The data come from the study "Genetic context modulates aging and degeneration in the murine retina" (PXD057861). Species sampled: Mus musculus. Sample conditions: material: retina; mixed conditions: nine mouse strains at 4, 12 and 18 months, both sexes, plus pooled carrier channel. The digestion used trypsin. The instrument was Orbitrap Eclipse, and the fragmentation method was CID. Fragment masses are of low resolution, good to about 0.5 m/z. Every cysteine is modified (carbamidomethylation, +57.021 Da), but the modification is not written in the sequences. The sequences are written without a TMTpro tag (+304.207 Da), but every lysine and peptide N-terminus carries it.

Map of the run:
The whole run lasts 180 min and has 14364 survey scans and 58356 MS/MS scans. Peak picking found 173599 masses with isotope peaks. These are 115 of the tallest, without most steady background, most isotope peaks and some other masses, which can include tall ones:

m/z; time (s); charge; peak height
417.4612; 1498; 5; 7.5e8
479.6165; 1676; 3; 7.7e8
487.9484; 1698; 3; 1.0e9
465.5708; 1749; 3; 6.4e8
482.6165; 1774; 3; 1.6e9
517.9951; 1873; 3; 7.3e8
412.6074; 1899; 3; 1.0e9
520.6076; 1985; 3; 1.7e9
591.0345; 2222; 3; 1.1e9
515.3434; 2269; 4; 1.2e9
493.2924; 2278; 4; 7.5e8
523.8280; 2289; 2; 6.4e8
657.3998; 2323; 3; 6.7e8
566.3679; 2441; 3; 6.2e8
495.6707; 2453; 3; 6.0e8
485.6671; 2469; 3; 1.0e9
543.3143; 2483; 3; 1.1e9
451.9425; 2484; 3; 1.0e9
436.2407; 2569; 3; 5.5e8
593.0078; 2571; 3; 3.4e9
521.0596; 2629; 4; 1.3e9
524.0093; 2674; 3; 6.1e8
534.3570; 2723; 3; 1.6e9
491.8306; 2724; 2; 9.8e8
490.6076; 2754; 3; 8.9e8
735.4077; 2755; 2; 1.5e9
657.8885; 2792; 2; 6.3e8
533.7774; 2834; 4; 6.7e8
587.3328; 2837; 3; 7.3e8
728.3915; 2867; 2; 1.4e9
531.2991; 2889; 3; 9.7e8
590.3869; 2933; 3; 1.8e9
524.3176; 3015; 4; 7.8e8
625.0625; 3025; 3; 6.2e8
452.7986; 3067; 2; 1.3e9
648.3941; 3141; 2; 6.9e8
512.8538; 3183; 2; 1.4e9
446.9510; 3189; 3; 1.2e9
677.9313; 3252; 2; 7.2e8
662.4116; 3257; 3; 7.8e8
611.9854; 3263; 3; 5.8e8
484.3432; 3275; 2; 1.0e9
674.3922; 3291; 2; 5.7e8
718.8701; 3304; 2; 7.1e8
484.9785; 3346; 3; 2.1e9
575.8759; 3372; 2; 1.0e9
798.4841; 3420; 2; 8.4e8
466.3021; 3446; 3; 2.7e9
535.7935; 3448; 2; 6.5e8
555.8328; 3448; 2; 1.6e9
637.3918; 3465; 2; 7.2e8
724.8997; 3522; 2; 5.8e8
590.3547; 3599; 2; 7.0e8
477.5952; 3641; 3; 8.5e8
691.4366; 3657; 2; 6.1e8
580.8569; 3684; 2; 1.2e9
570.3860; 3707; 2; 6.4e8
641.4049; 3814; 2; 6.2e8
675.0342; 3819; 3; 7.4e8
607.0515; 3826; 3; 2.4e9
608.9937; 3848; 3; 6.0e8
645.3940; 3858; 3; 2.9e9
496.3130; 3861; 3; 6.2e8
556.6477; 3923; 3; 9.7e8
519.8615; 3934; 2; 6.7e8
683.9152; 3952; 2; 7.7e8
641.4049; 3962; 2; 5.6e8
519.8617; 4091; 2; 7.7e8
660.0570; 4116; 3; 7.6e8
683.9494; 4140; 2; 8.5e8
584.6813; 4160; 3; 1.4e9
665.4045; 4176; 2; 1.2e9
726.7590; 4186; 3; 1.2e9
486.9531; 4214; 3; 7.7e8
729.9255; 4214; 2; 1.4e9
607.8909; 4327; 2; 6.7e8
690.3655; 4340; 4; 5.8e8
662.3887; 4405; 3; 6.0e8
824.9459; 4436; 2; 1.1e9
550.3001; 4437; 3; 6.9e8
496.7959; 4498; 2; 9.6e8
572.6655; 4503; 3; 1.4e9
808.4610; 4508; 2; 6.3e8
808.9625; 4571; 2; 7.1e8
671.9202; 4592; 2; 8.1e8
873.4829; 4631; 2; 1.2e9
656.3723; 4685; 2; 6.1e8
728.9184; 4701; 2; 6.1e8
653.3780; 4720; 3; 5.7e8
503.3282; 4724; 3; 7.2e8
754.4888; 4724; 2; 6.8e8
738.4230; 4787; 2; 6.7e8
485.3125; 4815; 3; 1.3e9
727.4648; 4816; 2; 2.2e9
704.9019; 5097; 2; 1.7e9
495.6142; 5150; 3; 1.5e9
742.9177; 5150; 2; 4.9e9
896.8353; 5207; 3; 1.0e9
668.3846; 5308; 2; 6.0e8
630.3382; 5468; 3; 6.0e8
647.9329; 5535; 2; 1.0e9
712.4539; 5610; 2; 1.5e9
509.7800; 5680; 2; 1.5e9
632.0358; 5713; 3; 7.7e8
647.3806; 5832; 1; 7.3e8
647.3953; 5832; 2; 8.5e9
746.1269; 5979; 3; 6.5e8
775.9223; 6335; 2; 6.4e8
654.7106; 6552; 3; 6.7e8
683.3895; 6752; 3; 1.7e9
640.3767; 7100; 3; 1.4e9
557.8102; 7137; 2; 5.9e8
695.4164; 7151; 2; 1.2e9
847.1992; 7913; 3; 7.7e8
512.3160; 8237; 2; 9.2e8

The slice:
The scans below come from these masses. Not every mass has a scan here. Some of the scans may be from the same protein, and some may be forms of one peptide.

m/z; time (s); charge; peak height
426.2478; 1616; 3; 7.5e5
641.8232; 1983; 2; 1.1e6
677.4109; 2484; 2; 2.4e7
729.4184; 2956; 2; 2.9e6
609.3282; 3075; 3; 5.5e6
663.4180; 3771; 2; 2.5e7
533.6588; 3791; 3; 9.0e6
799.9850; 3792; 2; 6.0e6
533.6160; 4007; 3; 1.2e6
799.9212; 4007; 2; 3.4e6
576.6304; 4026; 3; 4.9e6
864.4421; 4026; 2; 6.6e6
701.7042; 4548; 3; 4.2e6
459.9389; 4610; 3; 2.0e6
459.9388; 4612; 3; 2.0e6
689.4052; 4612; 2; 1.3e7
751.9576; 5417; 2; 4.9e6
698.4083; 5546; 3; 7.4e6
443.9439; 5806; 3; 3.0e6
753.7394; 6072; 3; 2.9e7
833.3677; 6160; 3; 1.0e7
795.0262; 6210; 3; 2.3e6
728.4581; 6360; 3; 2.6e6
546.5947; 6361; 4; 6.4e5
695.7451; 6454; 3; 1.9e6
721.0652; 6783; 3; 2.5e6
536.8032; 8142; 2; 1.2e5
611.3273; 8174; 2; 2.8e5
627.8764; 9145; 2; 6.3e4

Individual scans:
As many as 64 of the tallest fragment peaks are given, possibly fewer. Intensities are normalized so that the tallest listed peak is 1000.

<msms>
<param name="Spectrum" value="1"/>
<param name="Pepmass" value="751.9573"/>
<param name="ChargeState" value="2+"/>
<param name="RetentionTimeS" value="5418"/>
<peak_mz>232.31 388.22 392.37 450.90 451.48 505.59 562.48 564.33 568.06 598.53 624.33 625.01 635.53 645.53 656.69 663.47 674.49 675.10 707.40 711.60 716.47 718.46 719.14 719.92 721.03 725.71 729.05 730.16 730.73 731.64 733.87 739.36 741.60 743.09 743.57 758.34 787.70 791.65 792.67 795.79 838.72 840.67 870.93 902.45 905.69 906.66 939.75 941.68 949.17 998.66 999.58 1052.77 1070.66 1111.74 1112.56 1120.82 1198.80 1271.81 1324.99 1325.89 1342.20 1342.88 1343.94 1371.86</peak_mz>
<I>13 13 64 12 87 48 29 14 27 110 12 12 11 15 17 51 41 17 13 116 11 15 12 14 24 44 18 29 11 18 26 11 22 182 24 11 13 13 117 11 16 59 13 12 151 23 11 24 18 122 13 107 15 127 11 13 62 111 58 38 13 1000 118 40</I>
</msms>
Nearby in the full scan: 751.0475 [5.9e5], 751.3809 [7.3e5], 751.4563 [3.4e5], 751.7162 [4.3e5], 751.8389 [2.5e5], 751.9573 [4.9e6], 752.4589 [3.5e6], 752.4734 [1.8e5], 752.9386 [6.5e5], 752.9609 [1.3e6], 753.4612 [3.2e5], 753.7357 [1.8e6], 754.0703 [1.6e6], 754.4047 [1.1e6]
First choice: SLGTELFK
Posterior probability: 99%
Ions assigned: 451.48 y1+, 598.53 y2+, 711.60 y3+, 840.67 y4+, 941.68 y5+, 998.66 y6+, 1111.74 y7+, 392.37 b1+, 505.59 b2+, 562.48 b3+, 663.47 b4+, 792.67 b5+, 905.69 b6+, 1052.77 b7+, 743.09 p-H2O++, 906.66 b6+ 13C, 999.58 y6+ 13C, 1112.56 y7+ 13C

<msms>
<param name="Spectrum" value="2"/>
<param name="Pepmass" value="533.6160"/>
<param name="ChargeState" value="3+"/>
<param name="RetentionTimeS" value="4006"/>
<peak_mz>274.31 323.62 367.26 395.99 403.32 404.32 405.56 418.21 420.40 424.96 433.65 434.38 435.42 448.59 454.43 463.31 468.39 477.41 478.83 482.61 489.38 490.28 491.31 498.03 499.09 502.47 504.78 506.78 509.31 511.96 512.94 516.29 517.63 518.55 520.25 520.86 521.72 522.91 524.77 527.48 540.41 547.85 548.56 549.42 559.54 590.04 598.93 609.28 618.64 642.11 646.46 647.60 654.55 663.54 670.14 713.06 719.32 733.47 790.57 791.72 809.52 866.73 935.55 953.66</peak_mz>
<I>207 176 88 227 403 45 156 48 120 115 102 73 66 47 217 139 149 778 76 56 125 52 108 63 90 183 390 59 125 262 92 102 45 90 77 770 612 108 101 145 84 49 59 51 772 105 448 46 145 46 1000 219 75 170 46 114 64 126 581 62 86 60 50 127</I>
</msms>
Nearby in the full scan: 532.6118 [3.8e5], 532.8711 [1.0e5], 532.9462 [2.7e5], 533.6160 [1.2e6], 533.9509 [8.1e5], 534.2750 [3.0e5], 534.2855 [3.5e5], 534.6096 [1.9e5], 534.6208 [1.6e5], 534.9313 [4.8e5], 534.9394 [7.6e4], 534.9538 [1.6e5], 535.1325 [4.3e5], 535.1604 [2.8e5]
First choice: LAEDGYSGVEVR
Posterior probability: 99%
Ions assigned: 274.31 y2+, 403.32 y3+, 502.47 y4+, 559.54 y5+, 646.46 y6+, 809.52 y7+, 405.56 y7++, 491.31 y9++, 489.38 b2+, 618.64 b3+, 733.47 b4+, 790.57 b5+, 953.66 b6+, 477.41 b6++, 520.86 b7++, 598.93 b9++, 663.54 b10++, 713.06 b11++, 424.96 y8-H2O++, 468.39 b6-H2O++, 511.96 b7-H2O++, 540.41 b8-H2O++, 590.04 b9-H2O++, 654.55 b10-H2O++, 404.32 y3+ 13C, 490.28 b2+ 13C, 647.60 y6+ 13C, 791.72 b5+ 13C

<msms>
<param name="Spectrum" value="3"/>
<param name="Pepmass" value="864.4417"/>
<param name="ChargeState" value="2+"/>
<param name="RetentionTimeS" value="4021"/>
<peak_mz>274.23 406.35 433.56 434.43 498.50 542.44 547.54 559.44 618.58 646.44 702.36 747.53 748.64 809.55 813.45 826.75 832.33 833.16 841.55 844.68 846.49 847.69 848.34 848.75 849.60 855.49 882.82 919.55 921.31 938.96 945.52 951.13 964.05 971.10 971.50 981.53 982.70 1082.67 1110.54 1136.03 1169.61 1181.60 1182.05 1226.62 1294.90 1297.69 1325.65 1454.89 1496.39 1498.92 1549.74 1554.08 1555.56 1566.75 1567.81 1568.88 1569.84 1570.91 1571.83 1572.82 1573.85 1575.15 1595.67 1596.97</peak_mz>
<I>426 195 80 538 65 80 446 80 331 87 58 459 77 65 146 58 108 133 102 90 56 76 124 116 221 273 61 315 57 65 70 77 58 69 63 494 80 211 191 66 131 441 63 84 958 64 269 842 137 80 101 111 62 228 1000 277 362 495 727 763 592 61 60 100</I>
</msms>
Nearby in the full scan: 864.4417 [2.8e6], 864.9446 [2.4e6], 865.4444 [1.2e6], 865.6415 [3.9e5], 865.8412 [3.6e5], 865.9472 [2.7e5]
Relative to scan 2, the neutral mass is about 129.04 Da heavier. The peaks in common include scan 2's y2+, y5+, y6+ and y7+. Shifted by that mass: scan 2's b2+ to 618.58 (b3+ here), b3+ to 747.53 (b4+ here), b5+ to 919.55 (b6+ here), b6+ to 1082.67 (b7+ here).
First choice: ELAEDGYSGVEVR
Posterior probability: 99%
Ions assigned: 274.23 y2+, 559.44 y5+, 646.44 y6+, 809.55 y7+, 981.53 y9+, 1110.54 y10+, 1181.60 y11+, 1294.90 y12+, 434.43 b1+, 547.54 b2+, 618.58 b3+, 747.53 b4+, 919.55 b6+, 1082.67 b7+, 1169.61 b8+, 1226.62 b9+, 1325.65 b10+, 1454.89 b11+, 1554.08 b12+, 542.44 y5-NH3+, 849.60 y8-NH3+, 844.68 b5-H2O+, 406.35 a1+, 1297.69 a10+, 855.49 p-H2O++, 748.64 b4+ 13C, 982.70 y9+ 13C

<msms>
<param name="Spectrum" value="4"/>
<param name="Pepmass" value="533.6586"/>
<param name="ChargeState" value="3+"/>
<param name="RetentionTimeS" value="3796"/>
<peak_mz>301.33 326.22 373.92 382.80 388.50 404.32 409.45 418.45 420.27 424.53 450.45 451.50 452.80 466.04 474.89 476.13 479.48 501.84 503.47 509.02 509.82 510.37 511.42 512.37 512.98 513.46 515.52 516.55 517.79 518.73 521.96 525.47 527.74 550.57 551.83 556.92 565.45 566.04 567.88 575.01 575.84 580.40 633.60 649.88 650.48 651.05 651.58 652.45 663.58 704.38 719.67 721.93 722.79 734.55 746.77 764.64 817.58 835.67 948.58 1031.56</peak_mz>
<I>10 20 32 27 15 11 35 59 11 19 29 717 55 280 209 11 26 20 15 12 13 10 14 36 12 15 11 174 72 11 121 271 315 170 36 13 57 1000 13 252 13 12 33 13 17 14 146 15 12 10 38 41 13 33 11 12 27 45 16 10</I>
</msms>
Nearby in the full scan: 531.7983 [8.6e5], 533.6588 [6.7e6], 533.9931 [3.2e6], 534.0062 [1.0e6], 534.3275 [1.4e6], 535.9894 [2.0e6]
First choice: TEAGATLTVK
Posterior probability: 99%
Ions assigned: 451.50 y1+, 550.57 y2+, 651.58 y3+, 734.55 b5+, 835.67 b6+, 418.45 b6++, 474.89 b7++, 525.47 b8++, 575.01 b9++, 633.60 y3-H2O+, 817.58 b6-H2O+, 409.45 b6-H2O++, 466.04 b7-H2O++, 516.55 b8-H2O++, 566.04 b9-H2O++, 527.74 p-H2O+++, 652.45 y3+ 13C

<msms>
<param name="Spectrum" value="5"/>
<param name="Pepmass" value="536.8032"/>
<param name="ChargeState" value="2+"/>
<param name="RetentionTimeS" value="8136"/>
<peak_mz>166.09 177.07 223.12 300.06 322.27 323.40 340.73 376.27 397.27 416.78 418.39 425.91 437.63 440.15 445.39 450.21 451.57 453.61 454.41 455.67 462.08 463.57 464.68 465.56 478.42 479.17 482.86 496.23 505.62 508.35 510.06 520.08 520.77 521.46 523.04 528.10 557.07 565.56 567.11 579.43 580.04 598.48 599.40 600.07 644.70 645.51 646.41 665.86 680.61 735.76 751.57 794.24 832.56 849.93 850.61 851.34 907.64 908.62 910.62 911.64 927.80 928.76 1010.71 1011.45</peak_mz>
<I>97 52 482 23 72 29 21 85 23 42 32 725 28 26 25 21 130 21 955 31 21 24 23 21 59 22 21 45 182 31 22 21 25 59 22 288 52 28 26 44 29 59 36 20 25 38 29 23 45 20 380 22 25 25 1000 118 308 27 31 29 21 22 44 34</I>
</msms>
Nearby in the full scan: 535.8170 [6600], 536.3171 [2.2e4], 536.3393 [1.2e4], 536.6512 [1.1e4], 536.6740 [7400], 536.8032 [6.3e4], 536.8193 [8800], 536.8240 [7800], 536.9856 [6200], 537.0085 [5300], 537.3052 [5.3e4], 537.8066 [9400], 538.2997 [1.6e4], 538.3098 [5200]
First choice: IFDAVGF
Posterior probability: 99%
Ions assigned: 166.09 y1+, 223.12 y2+, 322.27 y3+, 508.35 y5+, 418.39 b1+, 565.56 b2+, 680.61 b3+, 751.57 b4+, 850.61 b5+, 907.64 b6+, 832.56 b5-H2O+, 528.10 p-H2O++, 908.62 b6+ 13C

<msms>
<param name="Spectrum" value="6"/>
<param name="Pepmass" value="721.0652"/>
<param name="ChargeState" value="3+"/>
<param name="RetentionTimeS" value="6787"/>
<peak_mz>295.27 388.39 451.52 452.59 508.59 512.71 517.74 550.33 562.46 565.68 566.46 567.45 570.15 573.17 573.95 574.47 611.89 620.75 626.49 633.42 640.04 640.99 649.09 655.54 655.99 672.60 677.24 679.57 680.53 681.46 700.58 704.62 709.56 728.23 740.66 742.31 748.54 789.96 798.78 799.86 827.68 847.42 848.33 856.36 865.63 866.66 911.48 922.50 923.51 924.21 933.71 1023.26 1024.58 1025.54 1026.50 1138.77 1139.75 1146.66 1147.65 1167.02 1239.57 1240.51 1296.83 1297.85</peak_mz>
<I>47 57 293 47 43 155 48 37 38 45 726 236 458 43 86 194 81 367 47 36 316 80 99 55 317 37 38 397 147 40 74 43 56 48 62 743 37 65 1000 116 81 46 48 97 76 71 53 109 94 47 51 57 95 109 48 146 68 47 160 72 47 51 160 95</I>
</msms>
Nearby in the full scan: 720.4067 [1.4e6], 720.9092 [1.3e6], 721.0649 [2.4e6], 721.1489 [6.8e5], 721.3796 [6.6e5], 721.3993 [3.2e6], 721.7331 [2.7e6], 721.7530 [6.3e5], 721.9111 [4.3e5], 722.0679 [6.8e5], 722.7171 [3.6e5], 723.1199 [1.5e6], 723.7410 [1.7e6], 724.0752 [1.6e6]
First choice: AGTVDYNITGWLDK
Posterior probability: 99%
Ions assigned: 451.52 y1+, 566.46 y2+, 679.57 y3+, 865.63 y4+, 922.50 y5+, 633.42 b4+, 748.54 b5+, 911.48 b6+, 1025.54 b7+, 1138.77 b8+, 570.15 b8++, 620.75 b9++, 1296.83 b10+, 649.09 b10++, 742.31 b11++, 798.78 b12++, 640.04 b10-H2O++, 856.36 b13++ or y12-H2O++, 452.59 y1+ 13C, 567.45 y2+ 13C, 680.53 y3+ 13C, 1026.50 b7+ 13C, 1139.75 b8+ 13C, 1297.85 b10+ 13C

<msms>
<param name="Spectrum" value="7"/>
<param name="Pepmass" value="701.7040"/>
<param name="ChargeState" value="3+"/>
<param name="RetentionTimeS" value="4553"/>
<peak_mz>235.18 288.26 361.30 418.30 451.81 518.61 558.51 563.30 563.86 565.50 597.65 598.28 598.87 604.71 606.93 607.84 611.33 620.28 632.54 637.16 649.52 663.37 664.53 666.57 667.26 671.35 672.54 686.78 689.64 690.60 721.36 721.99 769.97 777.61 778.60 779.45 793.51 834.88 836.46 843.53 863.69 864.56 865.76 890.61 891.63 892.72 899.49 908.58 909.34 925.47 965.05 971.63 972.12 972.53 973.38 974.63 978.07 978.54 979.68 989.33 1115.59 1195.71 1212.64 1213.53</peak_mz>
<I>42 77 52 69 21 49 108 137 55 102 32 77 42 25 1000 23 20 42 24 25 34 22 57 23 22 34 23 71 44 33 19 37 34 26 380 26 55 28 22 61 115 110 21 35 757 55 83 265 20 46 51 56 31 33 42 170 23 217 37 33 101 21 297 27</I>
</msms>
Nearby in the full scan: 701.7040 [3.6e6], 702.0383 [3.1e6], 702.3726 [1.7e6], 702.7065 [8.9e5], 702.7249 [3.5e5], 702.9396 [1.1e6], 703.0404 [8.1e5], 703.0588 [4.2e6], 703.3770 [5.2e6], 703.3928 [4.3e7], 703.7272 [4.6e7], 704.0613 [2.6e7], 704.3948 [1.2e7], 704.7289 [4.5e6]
First choice: IFVGGIPHNCGETELR
Posterior probability: 99%
Ions assigned: 288.26 y2+, 978.54 y8+, 1115.59 y9+, 558.51 y9++, 1212.64 y10+, 606.93 y10++, 663.37 y11++, 769.97 y14++, 843.53 y15++, 418.30 b1+, 565.50 b2+, 664.53 b3+, 778.60 b5+, 891.63 b6+, 793.51 b12++, 908.58 b14++, 965.05 b15++, 899.49 b14-H2O++, 863.69 a6+, 779.45 b5+ 13C, 892.72 b6+ 13C, 979.68 y8+ 13C, 1213.53 y10+ 13C

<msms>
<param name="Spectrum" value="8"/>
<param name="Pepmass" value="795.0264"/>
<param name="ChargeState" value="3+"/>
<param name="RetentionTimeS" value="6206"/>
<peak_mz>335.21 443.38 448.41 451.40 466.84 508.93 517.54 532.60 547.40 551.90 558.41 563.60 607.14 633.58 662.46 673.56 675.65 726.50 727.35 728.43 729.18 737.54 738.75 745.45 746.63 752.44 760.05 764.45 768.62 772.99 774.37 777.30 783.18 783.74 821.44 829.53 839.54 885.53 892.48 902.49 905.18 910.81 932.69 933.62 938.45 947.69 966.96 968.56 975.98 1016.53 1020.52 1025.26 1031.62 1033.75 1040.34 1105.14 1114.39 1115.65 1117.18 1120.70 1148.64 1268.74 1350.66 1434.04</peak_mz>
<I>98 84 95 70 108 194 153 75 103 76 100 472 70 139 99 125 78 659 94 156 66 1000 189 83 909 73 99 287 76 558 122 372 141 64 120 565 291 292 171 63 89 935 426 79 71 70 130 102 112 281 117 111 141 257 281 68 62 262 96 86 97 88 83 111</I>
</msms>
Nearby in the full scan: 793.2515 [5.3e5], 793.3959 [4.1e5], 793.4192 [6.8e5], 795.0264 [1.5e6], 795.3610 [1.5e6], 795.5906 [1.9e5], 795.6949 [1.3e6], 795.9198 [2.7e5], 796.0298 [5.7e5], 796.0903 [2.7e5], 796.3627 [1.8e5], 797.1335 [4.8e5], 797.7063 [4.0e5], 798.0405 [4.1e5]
First choice: NLTLWTSDQQDDDGGEGNN
Posterior probability: 99%
Ions assigned: 547.40 y6+, 662.46 y7+, 777.30 y8+, 892.48 y9+, 1020.52 y10+, 1148.64 y11+, 1350.66 y13+, 532.60 b2+, 633.58 b3+, 932.69 b5+, 1033.75 b6+, 517.54 b6++, 1120.70 b7+, 947.69 b14++, 975.98 b15++, 673.56 b9-H2O++, 737.54 b10-H2O++, 938.45 b14-H2O++, 1031.62 b16-H2O++, 1117.18 b18-H2O++, 746.63 b4+ or b10++, 933.62 b5+ 13C

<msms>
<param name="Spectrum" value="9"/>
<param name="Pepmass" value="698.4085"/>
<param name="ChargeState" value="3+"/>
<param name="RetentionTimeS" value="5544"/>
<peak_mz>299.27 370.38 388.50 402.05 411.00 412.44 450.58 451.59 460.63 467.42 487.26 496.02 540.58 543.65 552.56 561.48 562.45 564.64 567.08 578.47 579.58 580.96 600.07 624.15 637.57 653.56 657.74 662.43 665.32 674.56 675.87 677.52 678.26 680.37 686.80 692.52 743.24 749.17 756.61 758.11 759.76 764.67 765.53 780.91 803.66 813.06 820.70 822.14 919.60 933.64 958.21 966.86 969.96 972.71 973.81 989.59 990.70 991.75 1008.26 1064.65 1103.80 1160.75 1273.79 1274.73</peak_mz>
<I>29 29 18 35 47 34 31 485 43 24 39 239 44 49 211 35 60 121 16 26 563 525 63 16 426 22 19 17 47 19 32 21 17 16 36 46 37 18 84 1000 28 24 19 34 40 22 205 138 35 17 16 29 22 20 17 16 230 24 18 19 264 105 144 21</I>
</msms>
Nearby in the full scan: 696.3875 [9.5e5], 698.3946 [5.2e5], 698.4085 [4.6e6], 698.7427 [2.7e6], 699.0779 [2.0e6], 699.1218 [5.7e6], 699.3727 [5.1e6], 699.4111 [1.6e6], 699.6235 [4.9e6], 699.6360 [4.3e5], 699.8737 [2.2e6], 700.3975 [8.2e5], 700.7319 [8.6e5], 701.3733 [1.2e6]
First choice: IEDEQAIGIQLQK
Posterior probability: 99%
Ions assigned: 451.59 y1+, 579.58 y2+, 820.70 y4+, 411.00 y4++, 467.42 y5++, 919.60 b5+, 1160.75 b8+, 580.96 b8++, 1273.79 b9+, 637.57 b9++, 758.11 b11++, 822.14 b12++, 561.48 y2-H2O+, 562.45 y2-NH3+, 803.66 y4-NH3+, 813.06 b12-H2O++, 496.02 y6++ or b6++, 552.56 y7++ or b7++, 990.70 b6+ or y6+, 1103.80 y7+ or b7+, 1274.73 b9+ 13C

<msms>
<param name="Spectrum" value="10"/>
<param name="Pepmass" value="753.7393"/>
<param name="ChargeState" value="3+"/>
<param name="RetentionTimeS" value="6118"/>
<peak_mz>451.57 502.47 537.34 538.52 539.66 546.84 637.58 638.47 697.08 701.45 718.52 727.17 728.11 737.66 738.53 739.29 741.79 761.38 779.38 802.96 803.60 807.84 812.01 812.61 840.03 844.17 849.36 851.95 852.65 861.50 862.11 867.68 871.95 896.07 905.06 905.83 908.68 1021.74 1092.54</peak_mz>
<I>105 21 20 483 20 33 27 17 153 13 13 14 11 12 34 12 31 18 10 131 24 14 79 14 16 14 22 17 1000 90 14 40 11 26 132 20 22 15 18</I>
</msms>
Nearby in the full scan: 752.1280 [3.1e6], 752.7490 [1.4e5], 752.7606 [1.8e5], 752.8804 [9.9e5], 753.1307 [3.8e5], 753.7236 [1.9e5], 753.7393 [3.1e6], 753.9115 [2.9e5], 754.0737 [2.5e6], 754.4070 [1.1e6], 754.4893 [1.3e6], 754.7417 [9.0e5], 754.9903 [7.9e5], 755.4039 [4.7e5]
First choice: MEIDDLASNVETVSK
Posterior probability: 99%
Ions assigned: 451.57 y1+, 538.52 y2+, 637.58 y3+, 738.53 y4+, 867.68 y5+, 908.68 b5+, 546.84 b7++, 697.08 b10++, 812.01 b12++, 861.50 b13++, 905.06 b14++, 802.96 b12-H2O++, 852.65 b13-H2O++, 896.07 b14-H2O++, 537.34 a2+, 539.66 y2+ 13C

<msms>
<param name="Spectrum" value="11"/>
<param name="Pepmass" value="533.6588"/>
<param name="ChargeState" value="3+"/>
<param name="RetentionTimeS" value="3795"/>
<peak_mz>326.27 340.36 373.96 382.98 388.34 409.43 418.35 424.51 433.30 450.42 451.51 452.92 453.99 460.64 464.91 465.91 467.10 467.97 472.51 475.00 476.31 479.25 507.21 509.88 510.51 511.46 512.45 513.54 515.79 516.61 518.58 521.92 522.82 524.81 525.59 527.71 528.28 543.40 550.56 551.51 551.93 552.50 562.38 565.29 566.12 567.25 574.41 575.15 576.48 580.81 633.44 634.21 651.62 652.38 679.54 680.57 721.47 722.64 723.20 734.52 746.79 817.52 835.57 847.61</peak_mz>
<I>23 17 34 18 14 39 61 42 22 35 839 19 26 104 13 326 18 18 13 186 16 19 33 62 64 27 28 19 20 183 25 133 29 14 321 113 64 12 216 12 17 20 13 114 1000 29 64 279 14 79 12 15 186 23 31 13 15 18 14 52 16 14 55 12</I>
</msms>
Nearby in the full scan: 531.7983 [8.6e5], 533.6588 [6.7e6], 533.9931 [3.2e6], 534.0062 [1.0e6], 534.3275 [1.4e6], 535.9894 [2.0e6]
The same precursor as scan 4 and at about the same time. Shared peaks include scan 4's b6+, b6++, b7++, b8++, b9++, y1+, y2+ and y3+.
First choice: TEAGATLTVK
Posterior probability: 99%
Ions assigned: 451.51 y1+, 550.56 y2+, 651.62 y3+, 734.52 b5+, 835.57 b6+, 418.35 b6++, 475.00 b7++, 525.59 b8++, 575.15 b9++, 465.91 b7-H2O++, 516.61 b8-H2O++, 566.12 b9-H2O++, 527.71 p-H2O+++, 551.51 y2+ 13C

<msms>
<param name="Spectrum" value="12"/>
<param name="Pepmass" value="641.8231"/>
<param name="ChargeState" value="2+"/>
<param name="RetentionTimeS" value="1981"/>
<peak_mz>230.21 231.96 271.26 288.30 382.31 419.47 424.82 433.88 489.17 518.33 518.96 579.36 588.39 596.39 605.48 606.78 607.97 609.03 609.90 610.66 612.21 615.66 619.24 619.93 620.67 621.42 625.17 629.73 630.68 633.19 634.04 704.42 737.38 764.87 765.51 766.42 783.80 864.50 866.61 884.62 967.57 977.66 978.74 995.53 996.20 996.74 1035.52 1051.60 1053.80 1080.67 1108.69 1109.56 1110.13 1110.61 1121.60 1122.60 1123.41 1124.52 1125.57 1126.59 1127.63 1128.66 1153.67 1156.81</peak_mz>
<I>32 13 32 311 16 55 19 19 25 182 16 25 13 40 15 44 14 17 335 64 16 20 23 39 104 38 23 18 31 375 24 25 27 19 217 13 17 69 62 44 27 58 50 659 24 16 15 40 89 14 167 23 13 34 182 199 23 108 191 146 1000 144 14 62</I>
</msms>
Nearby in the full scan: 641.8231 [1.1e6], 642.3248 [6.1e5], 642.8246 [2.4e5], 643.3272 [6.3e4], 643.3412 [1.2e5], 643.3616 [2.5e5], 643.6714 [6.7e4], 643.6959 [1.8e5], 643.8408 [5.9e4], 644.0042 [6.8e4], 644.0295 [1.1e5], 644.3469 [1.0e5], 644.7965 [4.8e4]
First choice: NCGETELR
Posterior probability: 99%
Ions assigned: 288.30 y2+, 518.33 y4+, 704.42 y6+, 864.50 y7+, 419.47 b1+, 579.36 b2+, 765.51 b4+, 866.61 b5+, 995.53 b6+, 1108.69 b7+, 271.26 y2-NH3+, 977.66 b6-H2O+, 737.38 a4+, 967.57 a6+, 633.19 p-H2O++, 766.42 b4+ 13C, 1109.56 b7+ 13C

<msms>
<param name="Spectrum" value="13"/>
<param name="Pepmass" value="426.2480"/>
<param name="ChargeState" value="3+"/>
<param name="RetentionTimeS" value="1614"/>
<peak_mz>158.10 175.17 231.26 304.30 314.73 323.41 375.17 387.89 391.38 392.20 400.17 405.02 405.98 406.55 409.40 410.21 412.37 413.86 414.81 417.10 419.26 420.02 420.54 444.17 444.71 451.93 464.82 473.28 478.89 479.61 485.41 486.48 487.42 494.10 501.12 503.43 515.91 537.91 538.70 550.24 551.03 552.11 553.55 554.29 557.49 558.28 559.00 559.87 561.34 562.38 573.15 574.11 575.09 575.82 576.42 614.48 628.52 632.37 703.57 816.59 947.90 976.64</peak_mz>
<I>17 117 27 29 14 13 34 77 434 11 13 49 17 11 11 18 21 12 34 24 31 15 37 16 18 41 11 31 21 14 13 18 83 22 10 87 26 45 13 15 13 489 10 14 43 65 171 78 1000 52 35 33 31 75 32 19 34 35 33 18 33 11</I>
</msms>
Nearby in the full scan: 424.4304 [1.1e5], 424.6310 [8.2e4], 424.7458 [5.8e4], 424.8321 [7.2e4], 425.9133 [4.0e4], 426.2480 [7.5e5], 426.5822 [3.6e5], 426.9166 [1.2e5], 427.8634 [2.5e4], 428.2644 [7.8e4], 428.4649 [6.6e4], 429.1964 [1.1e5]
First choice: RLAEQAER
Posterior probability: 99%
Ions assigned: 175.17 y1+, 304.30 y2+, 375.17 y3+, 503.43 y4+, 632.37 y5+, 703.57 y6+, 231.26 b1++, 387.89 b4++, 451.93 b5++, 487.42 b6++, 552.11 b7++, 557.49 b2-NH3+, 628.52 b3-NH3+, 420.54 p-H2O+++

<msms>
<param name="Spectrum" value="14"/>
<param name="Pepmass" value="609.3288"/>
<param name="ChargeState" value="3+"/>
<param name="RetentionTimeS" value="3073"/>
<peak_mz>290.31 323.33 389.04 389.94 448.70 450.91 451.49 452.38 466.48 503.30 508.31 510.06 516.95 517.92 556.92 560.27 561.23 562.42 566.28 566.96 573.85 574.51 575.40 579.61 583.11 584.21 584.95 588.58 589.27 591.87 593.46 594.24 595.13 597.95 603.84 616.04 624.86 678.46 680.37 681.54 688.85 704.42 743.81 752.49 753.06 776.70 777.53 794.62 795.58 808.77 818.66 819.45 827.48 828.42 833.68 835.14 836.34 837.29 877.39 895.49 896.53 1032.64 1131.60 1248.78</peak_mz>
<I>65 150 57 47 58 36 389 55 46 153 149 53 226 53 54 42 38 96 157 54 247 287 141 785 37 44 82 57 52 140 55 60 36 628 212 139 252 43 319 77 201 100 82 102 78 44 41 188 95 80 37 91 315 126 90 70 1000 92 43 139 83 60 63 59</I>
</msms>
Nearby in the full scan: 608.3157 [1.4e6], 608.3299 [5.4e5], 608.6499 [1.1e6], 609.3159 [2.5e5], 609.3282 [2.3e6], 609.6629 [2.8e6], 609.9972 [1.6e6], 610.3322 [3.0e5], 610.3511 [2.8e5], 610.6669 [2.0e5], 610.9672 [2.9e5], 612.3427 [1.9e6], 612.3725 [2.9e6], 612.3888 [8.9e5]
First choice: no reliable match

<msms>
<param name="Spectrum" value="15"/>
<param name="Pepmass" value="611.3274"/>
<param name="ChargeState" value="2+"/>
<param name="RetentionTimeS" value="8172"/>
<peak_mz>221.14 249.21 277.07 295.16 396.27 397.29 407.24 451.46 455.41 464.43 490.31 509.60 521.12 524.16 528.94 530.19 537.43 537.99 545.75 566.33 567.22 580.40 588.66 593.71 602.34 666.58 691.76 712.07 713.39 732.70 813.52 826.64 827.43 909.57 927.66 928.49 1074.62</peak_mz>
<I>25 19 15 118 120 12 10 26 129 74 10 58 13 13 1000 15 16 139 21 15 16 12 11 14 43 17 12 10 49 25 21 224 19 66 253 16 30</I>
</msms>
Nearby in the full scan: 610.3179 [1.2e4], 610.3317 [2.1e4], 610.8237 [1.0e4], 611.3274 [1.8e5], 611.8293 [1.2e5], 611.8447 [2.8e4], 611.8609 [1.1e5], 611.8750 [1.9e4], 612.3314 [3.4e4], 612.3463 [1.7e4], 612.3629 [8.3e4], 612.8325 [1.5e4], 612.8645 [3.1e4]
First choice: GFGFITFE
Posterior probability: 99%
Ions assigned: 295.16 y2+, 396.27 y3+, 826.64 b5+, 927.66 b6+, 1074.62 b7+, 909.57 b6-H2O+, 602.34 p-H2O++, 397.29 y3+ 13C, 928.49 b6+ 13C

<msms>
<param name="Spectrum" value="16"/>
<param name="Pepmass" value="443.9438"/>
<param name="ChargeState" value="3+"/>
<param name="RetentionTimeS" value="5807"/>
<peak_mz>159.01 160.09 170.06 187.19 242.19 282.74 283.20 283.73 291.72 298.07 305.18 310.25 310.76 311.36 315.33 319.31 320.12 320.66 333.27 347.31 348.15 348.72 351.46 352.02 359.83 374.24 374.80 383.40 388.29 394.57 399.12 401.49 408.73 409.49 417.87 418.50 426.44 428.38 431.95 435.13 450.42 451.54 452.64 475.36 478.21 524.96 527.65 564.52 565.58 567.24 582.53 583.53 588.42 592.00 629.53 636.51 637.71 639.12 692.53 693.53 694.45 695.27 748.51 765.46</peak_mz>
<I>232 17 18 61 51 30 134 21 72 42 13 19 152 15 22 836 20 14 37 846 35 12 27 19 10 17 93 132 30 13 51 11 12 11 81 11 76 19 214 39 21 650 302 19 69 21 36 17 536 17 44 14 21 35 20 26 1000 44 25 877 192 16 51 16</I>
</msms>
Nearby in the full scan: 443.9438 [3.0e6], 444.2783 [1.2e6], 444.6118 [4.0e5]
First choice: FQGGALK at M+1
Posterior probability: 95%
Ions assigned: 451.54 y1+, 283.20 y2++, 637.71 b3+, 383.40 b5++

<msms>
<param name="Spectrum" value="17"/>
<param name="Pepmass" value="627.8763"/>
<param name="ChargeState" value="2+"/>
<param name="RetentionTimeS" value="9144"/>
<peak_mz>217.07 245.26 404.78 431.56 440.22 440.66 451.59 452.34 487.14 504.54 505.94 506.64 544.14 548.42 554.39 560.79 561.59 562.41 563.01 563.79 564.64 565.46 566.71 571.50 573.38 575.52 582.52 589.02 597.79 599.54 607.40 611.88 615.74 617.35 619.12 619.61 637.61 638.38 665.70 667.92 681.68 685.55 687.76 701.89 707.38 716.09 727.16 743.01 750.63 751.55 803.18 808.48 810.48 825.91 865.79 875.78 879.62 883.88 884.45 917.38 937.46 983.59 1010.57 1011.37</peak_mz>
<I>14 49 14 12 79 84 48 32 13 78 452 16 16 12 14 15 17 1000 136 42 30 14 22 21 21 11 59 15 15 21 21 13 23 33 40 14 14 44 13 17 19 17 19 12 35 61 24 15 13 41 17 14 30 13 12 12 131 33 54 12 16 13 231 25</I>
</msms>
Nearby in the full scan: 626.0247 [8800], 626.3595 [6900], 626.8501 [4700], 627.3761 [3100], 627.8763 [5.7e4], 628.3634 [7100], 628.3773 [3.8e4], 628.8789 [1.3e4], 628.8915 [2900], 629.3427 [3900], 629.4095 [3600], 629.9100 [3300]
First choice: IGYLGAMLL
Posterior probability: 85%
Ions assigned: 245.26 y2+, 504.54 y5+, 617.35 y6+, 638.38 b3+, 751.55 b4+, 879.62 b6+, 1010.57 b7+, 619.12 p-H2O++

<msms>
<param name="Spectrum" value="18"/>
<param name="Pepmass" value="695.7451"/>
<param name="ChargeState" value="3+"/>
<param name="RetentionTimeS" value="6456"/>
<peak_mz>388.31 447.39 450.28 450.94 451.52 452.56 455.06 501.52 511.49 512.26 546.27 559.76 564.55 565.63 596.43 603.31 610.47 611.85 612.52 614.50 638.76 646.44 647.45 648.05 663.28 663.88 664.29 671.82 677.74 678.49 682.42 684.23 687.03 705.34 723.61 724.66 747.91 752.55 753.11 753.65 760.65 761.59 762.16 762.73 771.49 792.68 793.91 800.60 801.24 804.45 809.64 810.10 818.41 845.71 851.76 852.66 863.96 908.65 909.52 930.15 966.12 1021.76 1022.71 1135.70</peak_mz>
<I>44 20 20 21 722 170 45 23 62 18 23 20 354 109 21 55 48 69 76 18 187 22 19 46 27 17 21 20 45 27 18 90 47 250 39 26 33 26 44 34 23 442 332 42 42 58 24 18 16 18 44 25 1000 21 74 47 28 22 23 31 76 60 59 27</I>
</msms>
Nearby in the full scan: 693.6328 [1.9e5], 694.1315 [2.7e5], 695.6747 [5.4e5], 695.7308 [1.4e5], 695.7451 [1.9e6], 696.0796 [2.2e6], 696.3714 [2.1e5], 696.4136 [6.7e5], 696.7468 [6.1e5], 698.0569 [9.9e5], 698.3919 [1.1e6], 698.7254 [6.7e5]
First choice: AAYLQGLNSADLLK
Posterior probability: 99%
Ions assigned: 451.52 y1+, 564.55 y2+, 677.74 y3+, 792.68 y4+, 447.39 b2+, 610.47 b3+, 723.61 b4+, 851.76 b5+, 908.65 b6+, 1021.76 b7+, 511.49 b7++, 1135.70 b8+, 705.34 b11++, 761.59 b12++, 818.41 b13++, 845.71 y5-H2O+, 638.76 b10-H2O++, 452.56 y1+ 13C, 565.63 y2+ 13C, 852.66 b5+ 13C

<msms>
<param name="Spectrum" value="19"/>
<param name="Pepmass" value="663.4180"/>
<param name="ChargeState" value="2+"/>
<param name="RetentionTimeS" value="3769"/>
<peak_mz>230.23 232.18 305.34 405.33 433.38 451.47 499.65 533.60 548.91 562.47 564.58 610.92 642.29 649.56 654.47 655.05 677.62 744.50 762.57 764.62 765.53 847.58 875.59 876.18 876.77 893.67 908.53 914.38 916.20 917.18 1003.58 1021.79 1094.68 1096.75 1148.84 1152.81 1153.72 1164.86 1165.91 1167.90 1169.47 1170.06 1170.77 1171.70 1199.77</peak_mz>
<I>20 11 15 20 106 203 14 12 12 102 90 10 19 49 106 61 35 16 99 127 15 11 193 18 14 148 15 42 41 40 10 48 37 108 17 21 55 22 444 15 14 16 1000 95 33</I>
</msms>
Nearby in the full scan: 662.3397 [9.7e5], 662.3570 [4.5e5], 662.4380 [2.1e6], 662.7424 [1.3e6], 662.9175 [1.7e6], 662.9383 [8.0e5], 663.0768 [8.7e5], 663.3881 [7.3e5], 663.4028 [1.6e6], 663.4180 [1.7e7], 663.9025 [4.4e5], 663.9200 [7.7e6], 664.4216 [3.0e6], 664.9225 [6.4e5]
First choice: GAESLLK
Posterior probability: 95%
Ions assigned: 451.47 y1+, 564.58 y2+, 677.62 y3+, 764.62 y4+, 893.67 y5+, 433.38 b2+, 562.47 b3+, 649.56 b4+, 762.57 b5+, 875.59 b6+, 744.50 b5-H2O+, 654.47 p-H2O++, 765.53 y4+ 13C

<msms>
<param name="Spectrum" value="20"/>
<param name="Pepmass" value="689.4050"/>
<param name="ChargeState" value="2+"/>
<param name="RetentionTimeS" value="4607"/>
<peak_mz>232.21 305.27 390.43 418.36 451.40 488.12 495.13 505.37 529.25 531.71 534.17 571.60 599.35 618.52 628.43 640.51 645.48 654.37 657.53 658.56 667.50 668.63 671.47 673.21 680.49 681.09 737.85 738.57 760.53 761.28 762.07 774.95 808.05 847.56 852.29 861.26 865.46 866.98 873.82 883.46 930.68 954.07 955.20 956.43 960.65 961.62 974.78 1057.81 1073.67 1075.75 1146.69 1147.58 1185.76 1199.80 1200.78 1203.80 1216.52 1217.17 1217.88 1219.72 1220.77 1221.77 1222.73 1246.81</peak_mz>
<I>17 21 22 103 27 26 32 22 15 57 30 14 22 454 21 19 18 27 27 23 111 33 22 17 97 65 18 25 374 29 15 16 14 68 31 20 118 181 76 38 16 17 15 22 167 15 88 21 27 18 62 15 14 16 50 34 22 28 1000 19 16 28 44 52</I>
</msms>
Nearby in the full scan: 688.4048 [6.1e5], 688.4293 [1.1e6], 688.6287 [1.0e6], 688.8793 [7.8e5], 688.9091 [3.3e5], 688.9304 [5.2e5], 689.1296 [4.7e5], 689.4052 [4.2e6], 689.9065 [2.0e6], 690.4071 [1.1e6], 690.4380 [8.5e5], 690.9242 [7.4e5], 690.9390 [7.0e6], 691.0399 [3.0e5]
First choice: LINDLTTQR
Posterior probability: 99%
Ions assigned: 505.37 y4+, 618.52 y5+, 847.56 y7+, 960.65 y8+, 418.36 b1+, 760.53 b4+, 974.78 b6+, 1075.75 b7+, 1203.80 b8+, 628.43 b3-NH3+, 1057.81 b7-H2O+, 1185.76 b8-H2O+, 390.43 a1+, 680.49 p-H2O++, 961.62 y8+ 13C

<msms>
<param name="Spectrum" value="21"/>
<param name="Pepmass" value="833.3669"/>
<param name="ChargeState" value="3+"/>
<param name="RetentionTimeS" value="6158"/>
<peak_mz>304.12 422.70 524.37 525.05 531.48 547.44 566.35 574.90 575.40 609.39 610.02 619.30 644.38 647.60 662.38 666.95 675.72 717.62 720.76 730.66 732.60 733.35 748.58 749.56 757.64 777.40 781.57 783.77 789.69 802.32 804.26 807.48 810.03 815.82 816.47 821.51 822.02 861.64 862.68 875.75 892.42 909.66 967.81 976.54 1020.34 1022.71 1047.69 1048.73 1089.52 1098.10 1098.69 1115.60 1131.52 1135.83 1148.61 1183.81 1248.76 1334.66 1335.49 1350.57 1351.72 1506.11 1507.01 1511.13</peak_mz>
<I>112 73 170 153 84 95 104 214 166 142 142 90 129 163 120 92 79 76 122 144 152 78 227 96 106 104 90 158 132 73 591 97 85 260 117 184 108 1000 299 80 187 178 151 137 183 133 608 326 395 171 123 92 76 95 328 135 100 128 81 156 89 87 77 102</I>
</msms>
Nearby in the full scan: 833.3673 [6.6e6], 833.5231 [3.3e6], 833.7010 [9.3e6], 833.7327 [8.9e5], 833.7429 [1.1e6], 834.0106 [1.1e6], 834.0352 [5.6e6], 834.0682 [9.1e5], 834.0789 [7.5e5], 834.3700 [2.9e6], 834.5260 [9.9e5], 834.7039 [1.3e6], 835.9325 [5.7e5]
Against scan 8, this peptide measures about 115.02 Da heavier. Recurring here: scan 8's y6+, y7+, y8+, y9+, y10+ and y13+. Shifted by that mass: scan 8's b2+ to 647.60 (b3+ here), b3+ to 748.58 (b4+ here), b5+ to 1047.69 (b6+ here).
First choice: DNLTLWTSDQQDDDGGEGNN
Posterior probability: 99%
Ions assigned: 304.12 y3+, 547.44 y6+, 662.38 y7+, 777.40 y8+, 892.42 y9+, 1020.34 y10+, 1350.57 y13+, 647.60 b3+, 748.58 b4+, 1047.69 b6+, 804.26 b11++, 976.54 b14++, 1098.10 b17++, 1183.81 b19++, 644.38 y7-H2O+, 717.62 y14-H2O++, 967.81 b14-H2O++, 861.64 b5+ or b12++, 1148.61 y11+ or b7+, 749.56 b4+ 13C, 1048.73 b6+ 13C, 1351.72 y13+ 13C

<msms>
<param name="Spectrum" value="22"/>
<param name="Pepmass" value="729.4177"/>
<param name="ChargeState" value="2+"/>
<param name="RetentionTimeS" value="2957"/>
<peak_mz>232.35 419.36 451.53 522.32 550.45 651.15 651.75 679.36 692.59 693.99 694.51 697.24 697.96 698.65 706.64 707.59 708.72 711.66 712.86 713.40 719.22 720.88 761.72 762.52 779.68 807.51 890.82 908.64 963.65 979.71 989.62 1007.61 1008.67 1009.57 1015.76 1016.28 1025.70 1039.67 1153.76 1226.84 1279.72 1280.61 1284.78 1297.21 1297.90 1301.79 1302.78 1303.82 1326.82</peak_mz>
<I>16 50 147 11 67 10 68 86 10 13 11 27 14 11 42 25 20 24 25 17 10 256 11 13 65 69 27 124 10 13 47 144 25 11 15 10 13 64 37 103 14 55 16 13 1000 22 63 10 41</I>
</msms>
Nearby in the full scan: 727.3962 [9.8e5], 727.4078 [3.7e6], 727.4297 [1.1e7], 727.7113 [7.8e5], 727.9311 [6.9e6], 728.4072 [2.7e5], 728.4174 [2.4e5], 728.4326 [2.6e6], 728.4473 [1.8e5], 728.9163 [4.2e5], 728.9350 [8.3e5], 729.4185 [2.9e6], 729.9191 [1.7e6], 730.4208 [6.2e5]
First choice: NMEQTVK
Posterior probability: 99%
Ions assigned: 451.53 y1+, 779.68 y4+, 908.64 y5+, 1039.67 y6+, 419.36 b1+, 679.36 b3+, 807.51 b4+, 1007.61 b6+, 989.62 b6-H2O+, 1008.67 b6+ 13C

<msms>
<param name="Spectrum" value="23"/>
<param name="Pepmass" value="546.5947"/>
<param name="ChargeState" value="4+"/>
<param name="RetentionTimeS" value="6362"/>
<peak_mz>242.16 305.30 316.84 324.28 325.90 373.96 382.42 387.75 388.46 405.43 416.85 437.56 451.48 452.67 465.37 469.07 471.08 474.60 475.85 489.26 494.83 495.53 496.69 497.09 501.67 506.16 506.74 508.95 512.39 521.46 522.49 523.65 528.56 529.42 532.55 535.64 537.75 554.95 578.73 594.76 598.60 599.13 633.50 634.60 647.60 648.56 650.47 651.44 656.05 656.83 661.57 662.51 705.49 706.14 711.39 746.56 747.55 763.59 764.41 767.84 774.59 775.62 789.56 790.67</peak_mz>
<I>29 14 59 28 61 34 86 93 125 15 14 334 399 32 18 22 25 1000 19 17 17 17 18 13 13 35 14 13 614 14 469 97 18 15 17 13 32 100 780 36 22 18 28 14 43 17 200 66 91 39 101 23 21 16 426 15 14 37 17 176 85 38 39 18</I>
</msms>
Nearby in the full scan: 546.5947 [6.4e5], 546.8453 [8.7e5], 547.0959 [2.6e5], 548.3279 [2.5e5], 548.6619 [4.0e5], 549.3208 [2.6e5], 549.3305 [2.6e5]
First choice: LQDLVDKLQAK
Posterior probability: 99%
Ions assigned: 451.48 y1+, 522.49 y2+, 650.47 y3+, 325.90 y3++, 763.59 y4+, 382.42 y4++, 598.60 y5++, 656.05 y6++, 705.49 y7++, 661.57 b3+, 774.59 b4+, 387.75 b4++, 437.56 b5++, 711.39 b7++, 767.84 b8++, 452.67 y1+ 13C, 523.65 y2+ 13C, 651.44 y3+ 13C, 662.51 b3+ 13C, 764.41 y4+ 13C, 775.62 b4+ 13C

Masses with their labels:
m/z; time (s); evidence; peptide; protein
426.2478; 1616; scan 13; RLAEQAER; Ywhag (or a close relative)
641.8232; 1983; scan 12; NCGETELR; Dazap1
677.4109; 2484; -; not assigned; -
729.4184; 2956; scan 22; NMEQTVK; Myh2 (or a close relative)
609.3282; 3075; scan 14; not assigned; -
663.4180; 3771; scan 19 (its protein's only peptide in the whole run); GAESLLK; Syne2 (rests on one peptide)
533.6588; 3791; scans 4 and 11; TEAGATLTVK; Myh2
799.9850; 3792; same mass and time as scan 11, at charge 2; TEAGATLTVK; Myh2
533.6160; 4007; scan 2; LAEDGYSGVEVR; Rps3
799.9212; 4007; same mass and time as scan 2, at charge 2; LAEDGYSGVEVR; Rps3
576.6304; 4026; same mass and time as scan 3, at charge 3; ELAEDGYSGVEVR; Rps3
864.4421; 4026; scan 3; ELAEDGYSGVEVR; Rps3
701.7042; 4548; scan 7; IFVGGIPHNCGETELR; Dazap1
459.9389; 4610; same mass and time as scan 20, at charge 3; LINDLTTQR; Myh2
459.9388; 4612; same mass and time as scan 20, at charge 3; LINDLTTQR; Myh2
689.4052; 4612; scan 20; LINDLTTQR; Myh2
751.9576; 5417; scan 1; SLGTELFK; Myh2
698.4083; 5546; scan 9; IEDEQAIGIQLQK; Myh2
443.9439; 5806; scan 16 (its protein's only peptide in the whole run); FQGGALK at M+1; Syne2 (rests on one peptide)
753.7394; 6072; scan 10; MEIDDLASNVETVSK; Myh2
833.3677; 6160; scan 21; DNLTLWTSDQQDDDGGEGNN; Ywhag
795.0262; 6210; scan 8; NLTLWTSDQQDDDGGEGNN; Ywhag
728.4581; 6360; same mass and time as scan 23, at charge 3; LQDLVDKLQAK; Myh2 (or a close relative)
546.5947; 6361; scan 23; LQDLVDKLQAK; Myh2 (or a close relative)
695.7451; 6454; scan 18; AAYLQGLNSADLLK; Myh2
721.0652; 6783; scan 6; AGTVDYNITGWLDK; Myh2 (or a close relative)
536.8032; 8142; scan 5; IFDAVGF; Ncdn
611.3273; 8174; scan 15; GFGFITFE; Dazap1
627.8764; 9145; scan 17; IGYLGAMLL; Ap1g1

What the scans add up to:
- Scans 1, 4, 6, 9, 10, 11, 18, 20, 22 and 23: 9 peptides of Myosin-2 (Myh2, G3UW82). These scans cover residues 64-73, 387-400, 586-599, 1101-1113, 1233-1247, 1276-1284, 1483-1490, 1792-1798 and 1871-1881 of its 1942 residues. 3 of the peptides could also come from a close relative.
- Scans 2 and 3: 2 peptides of Small ribosomal subunit protein uS3 (Rps3, P62908). These scans cover residues 28-40 of its 243 residues.
- Scans 7, 12 and 15: 3 peptides of DAZ-associated protein 1 (Dazap1, Q9JII5). These scans cover residues 115-130 and 155-162 of its 406 residues.
- Scans 8, 13 and 21: 3 peptides of 14-3-3 protein gamma (Ywhag, P61982). These scans cover residues 12-19 and 228-247 of its 247 residues. 1 of the peptides could also come from a close relative.
- Scans 16 and 19: 2 peptides of Nesprin-2 (Syne2, Q6ZWQ0). These scans cover residues 2291-2297 and 3056-3062 of its 6874 residues.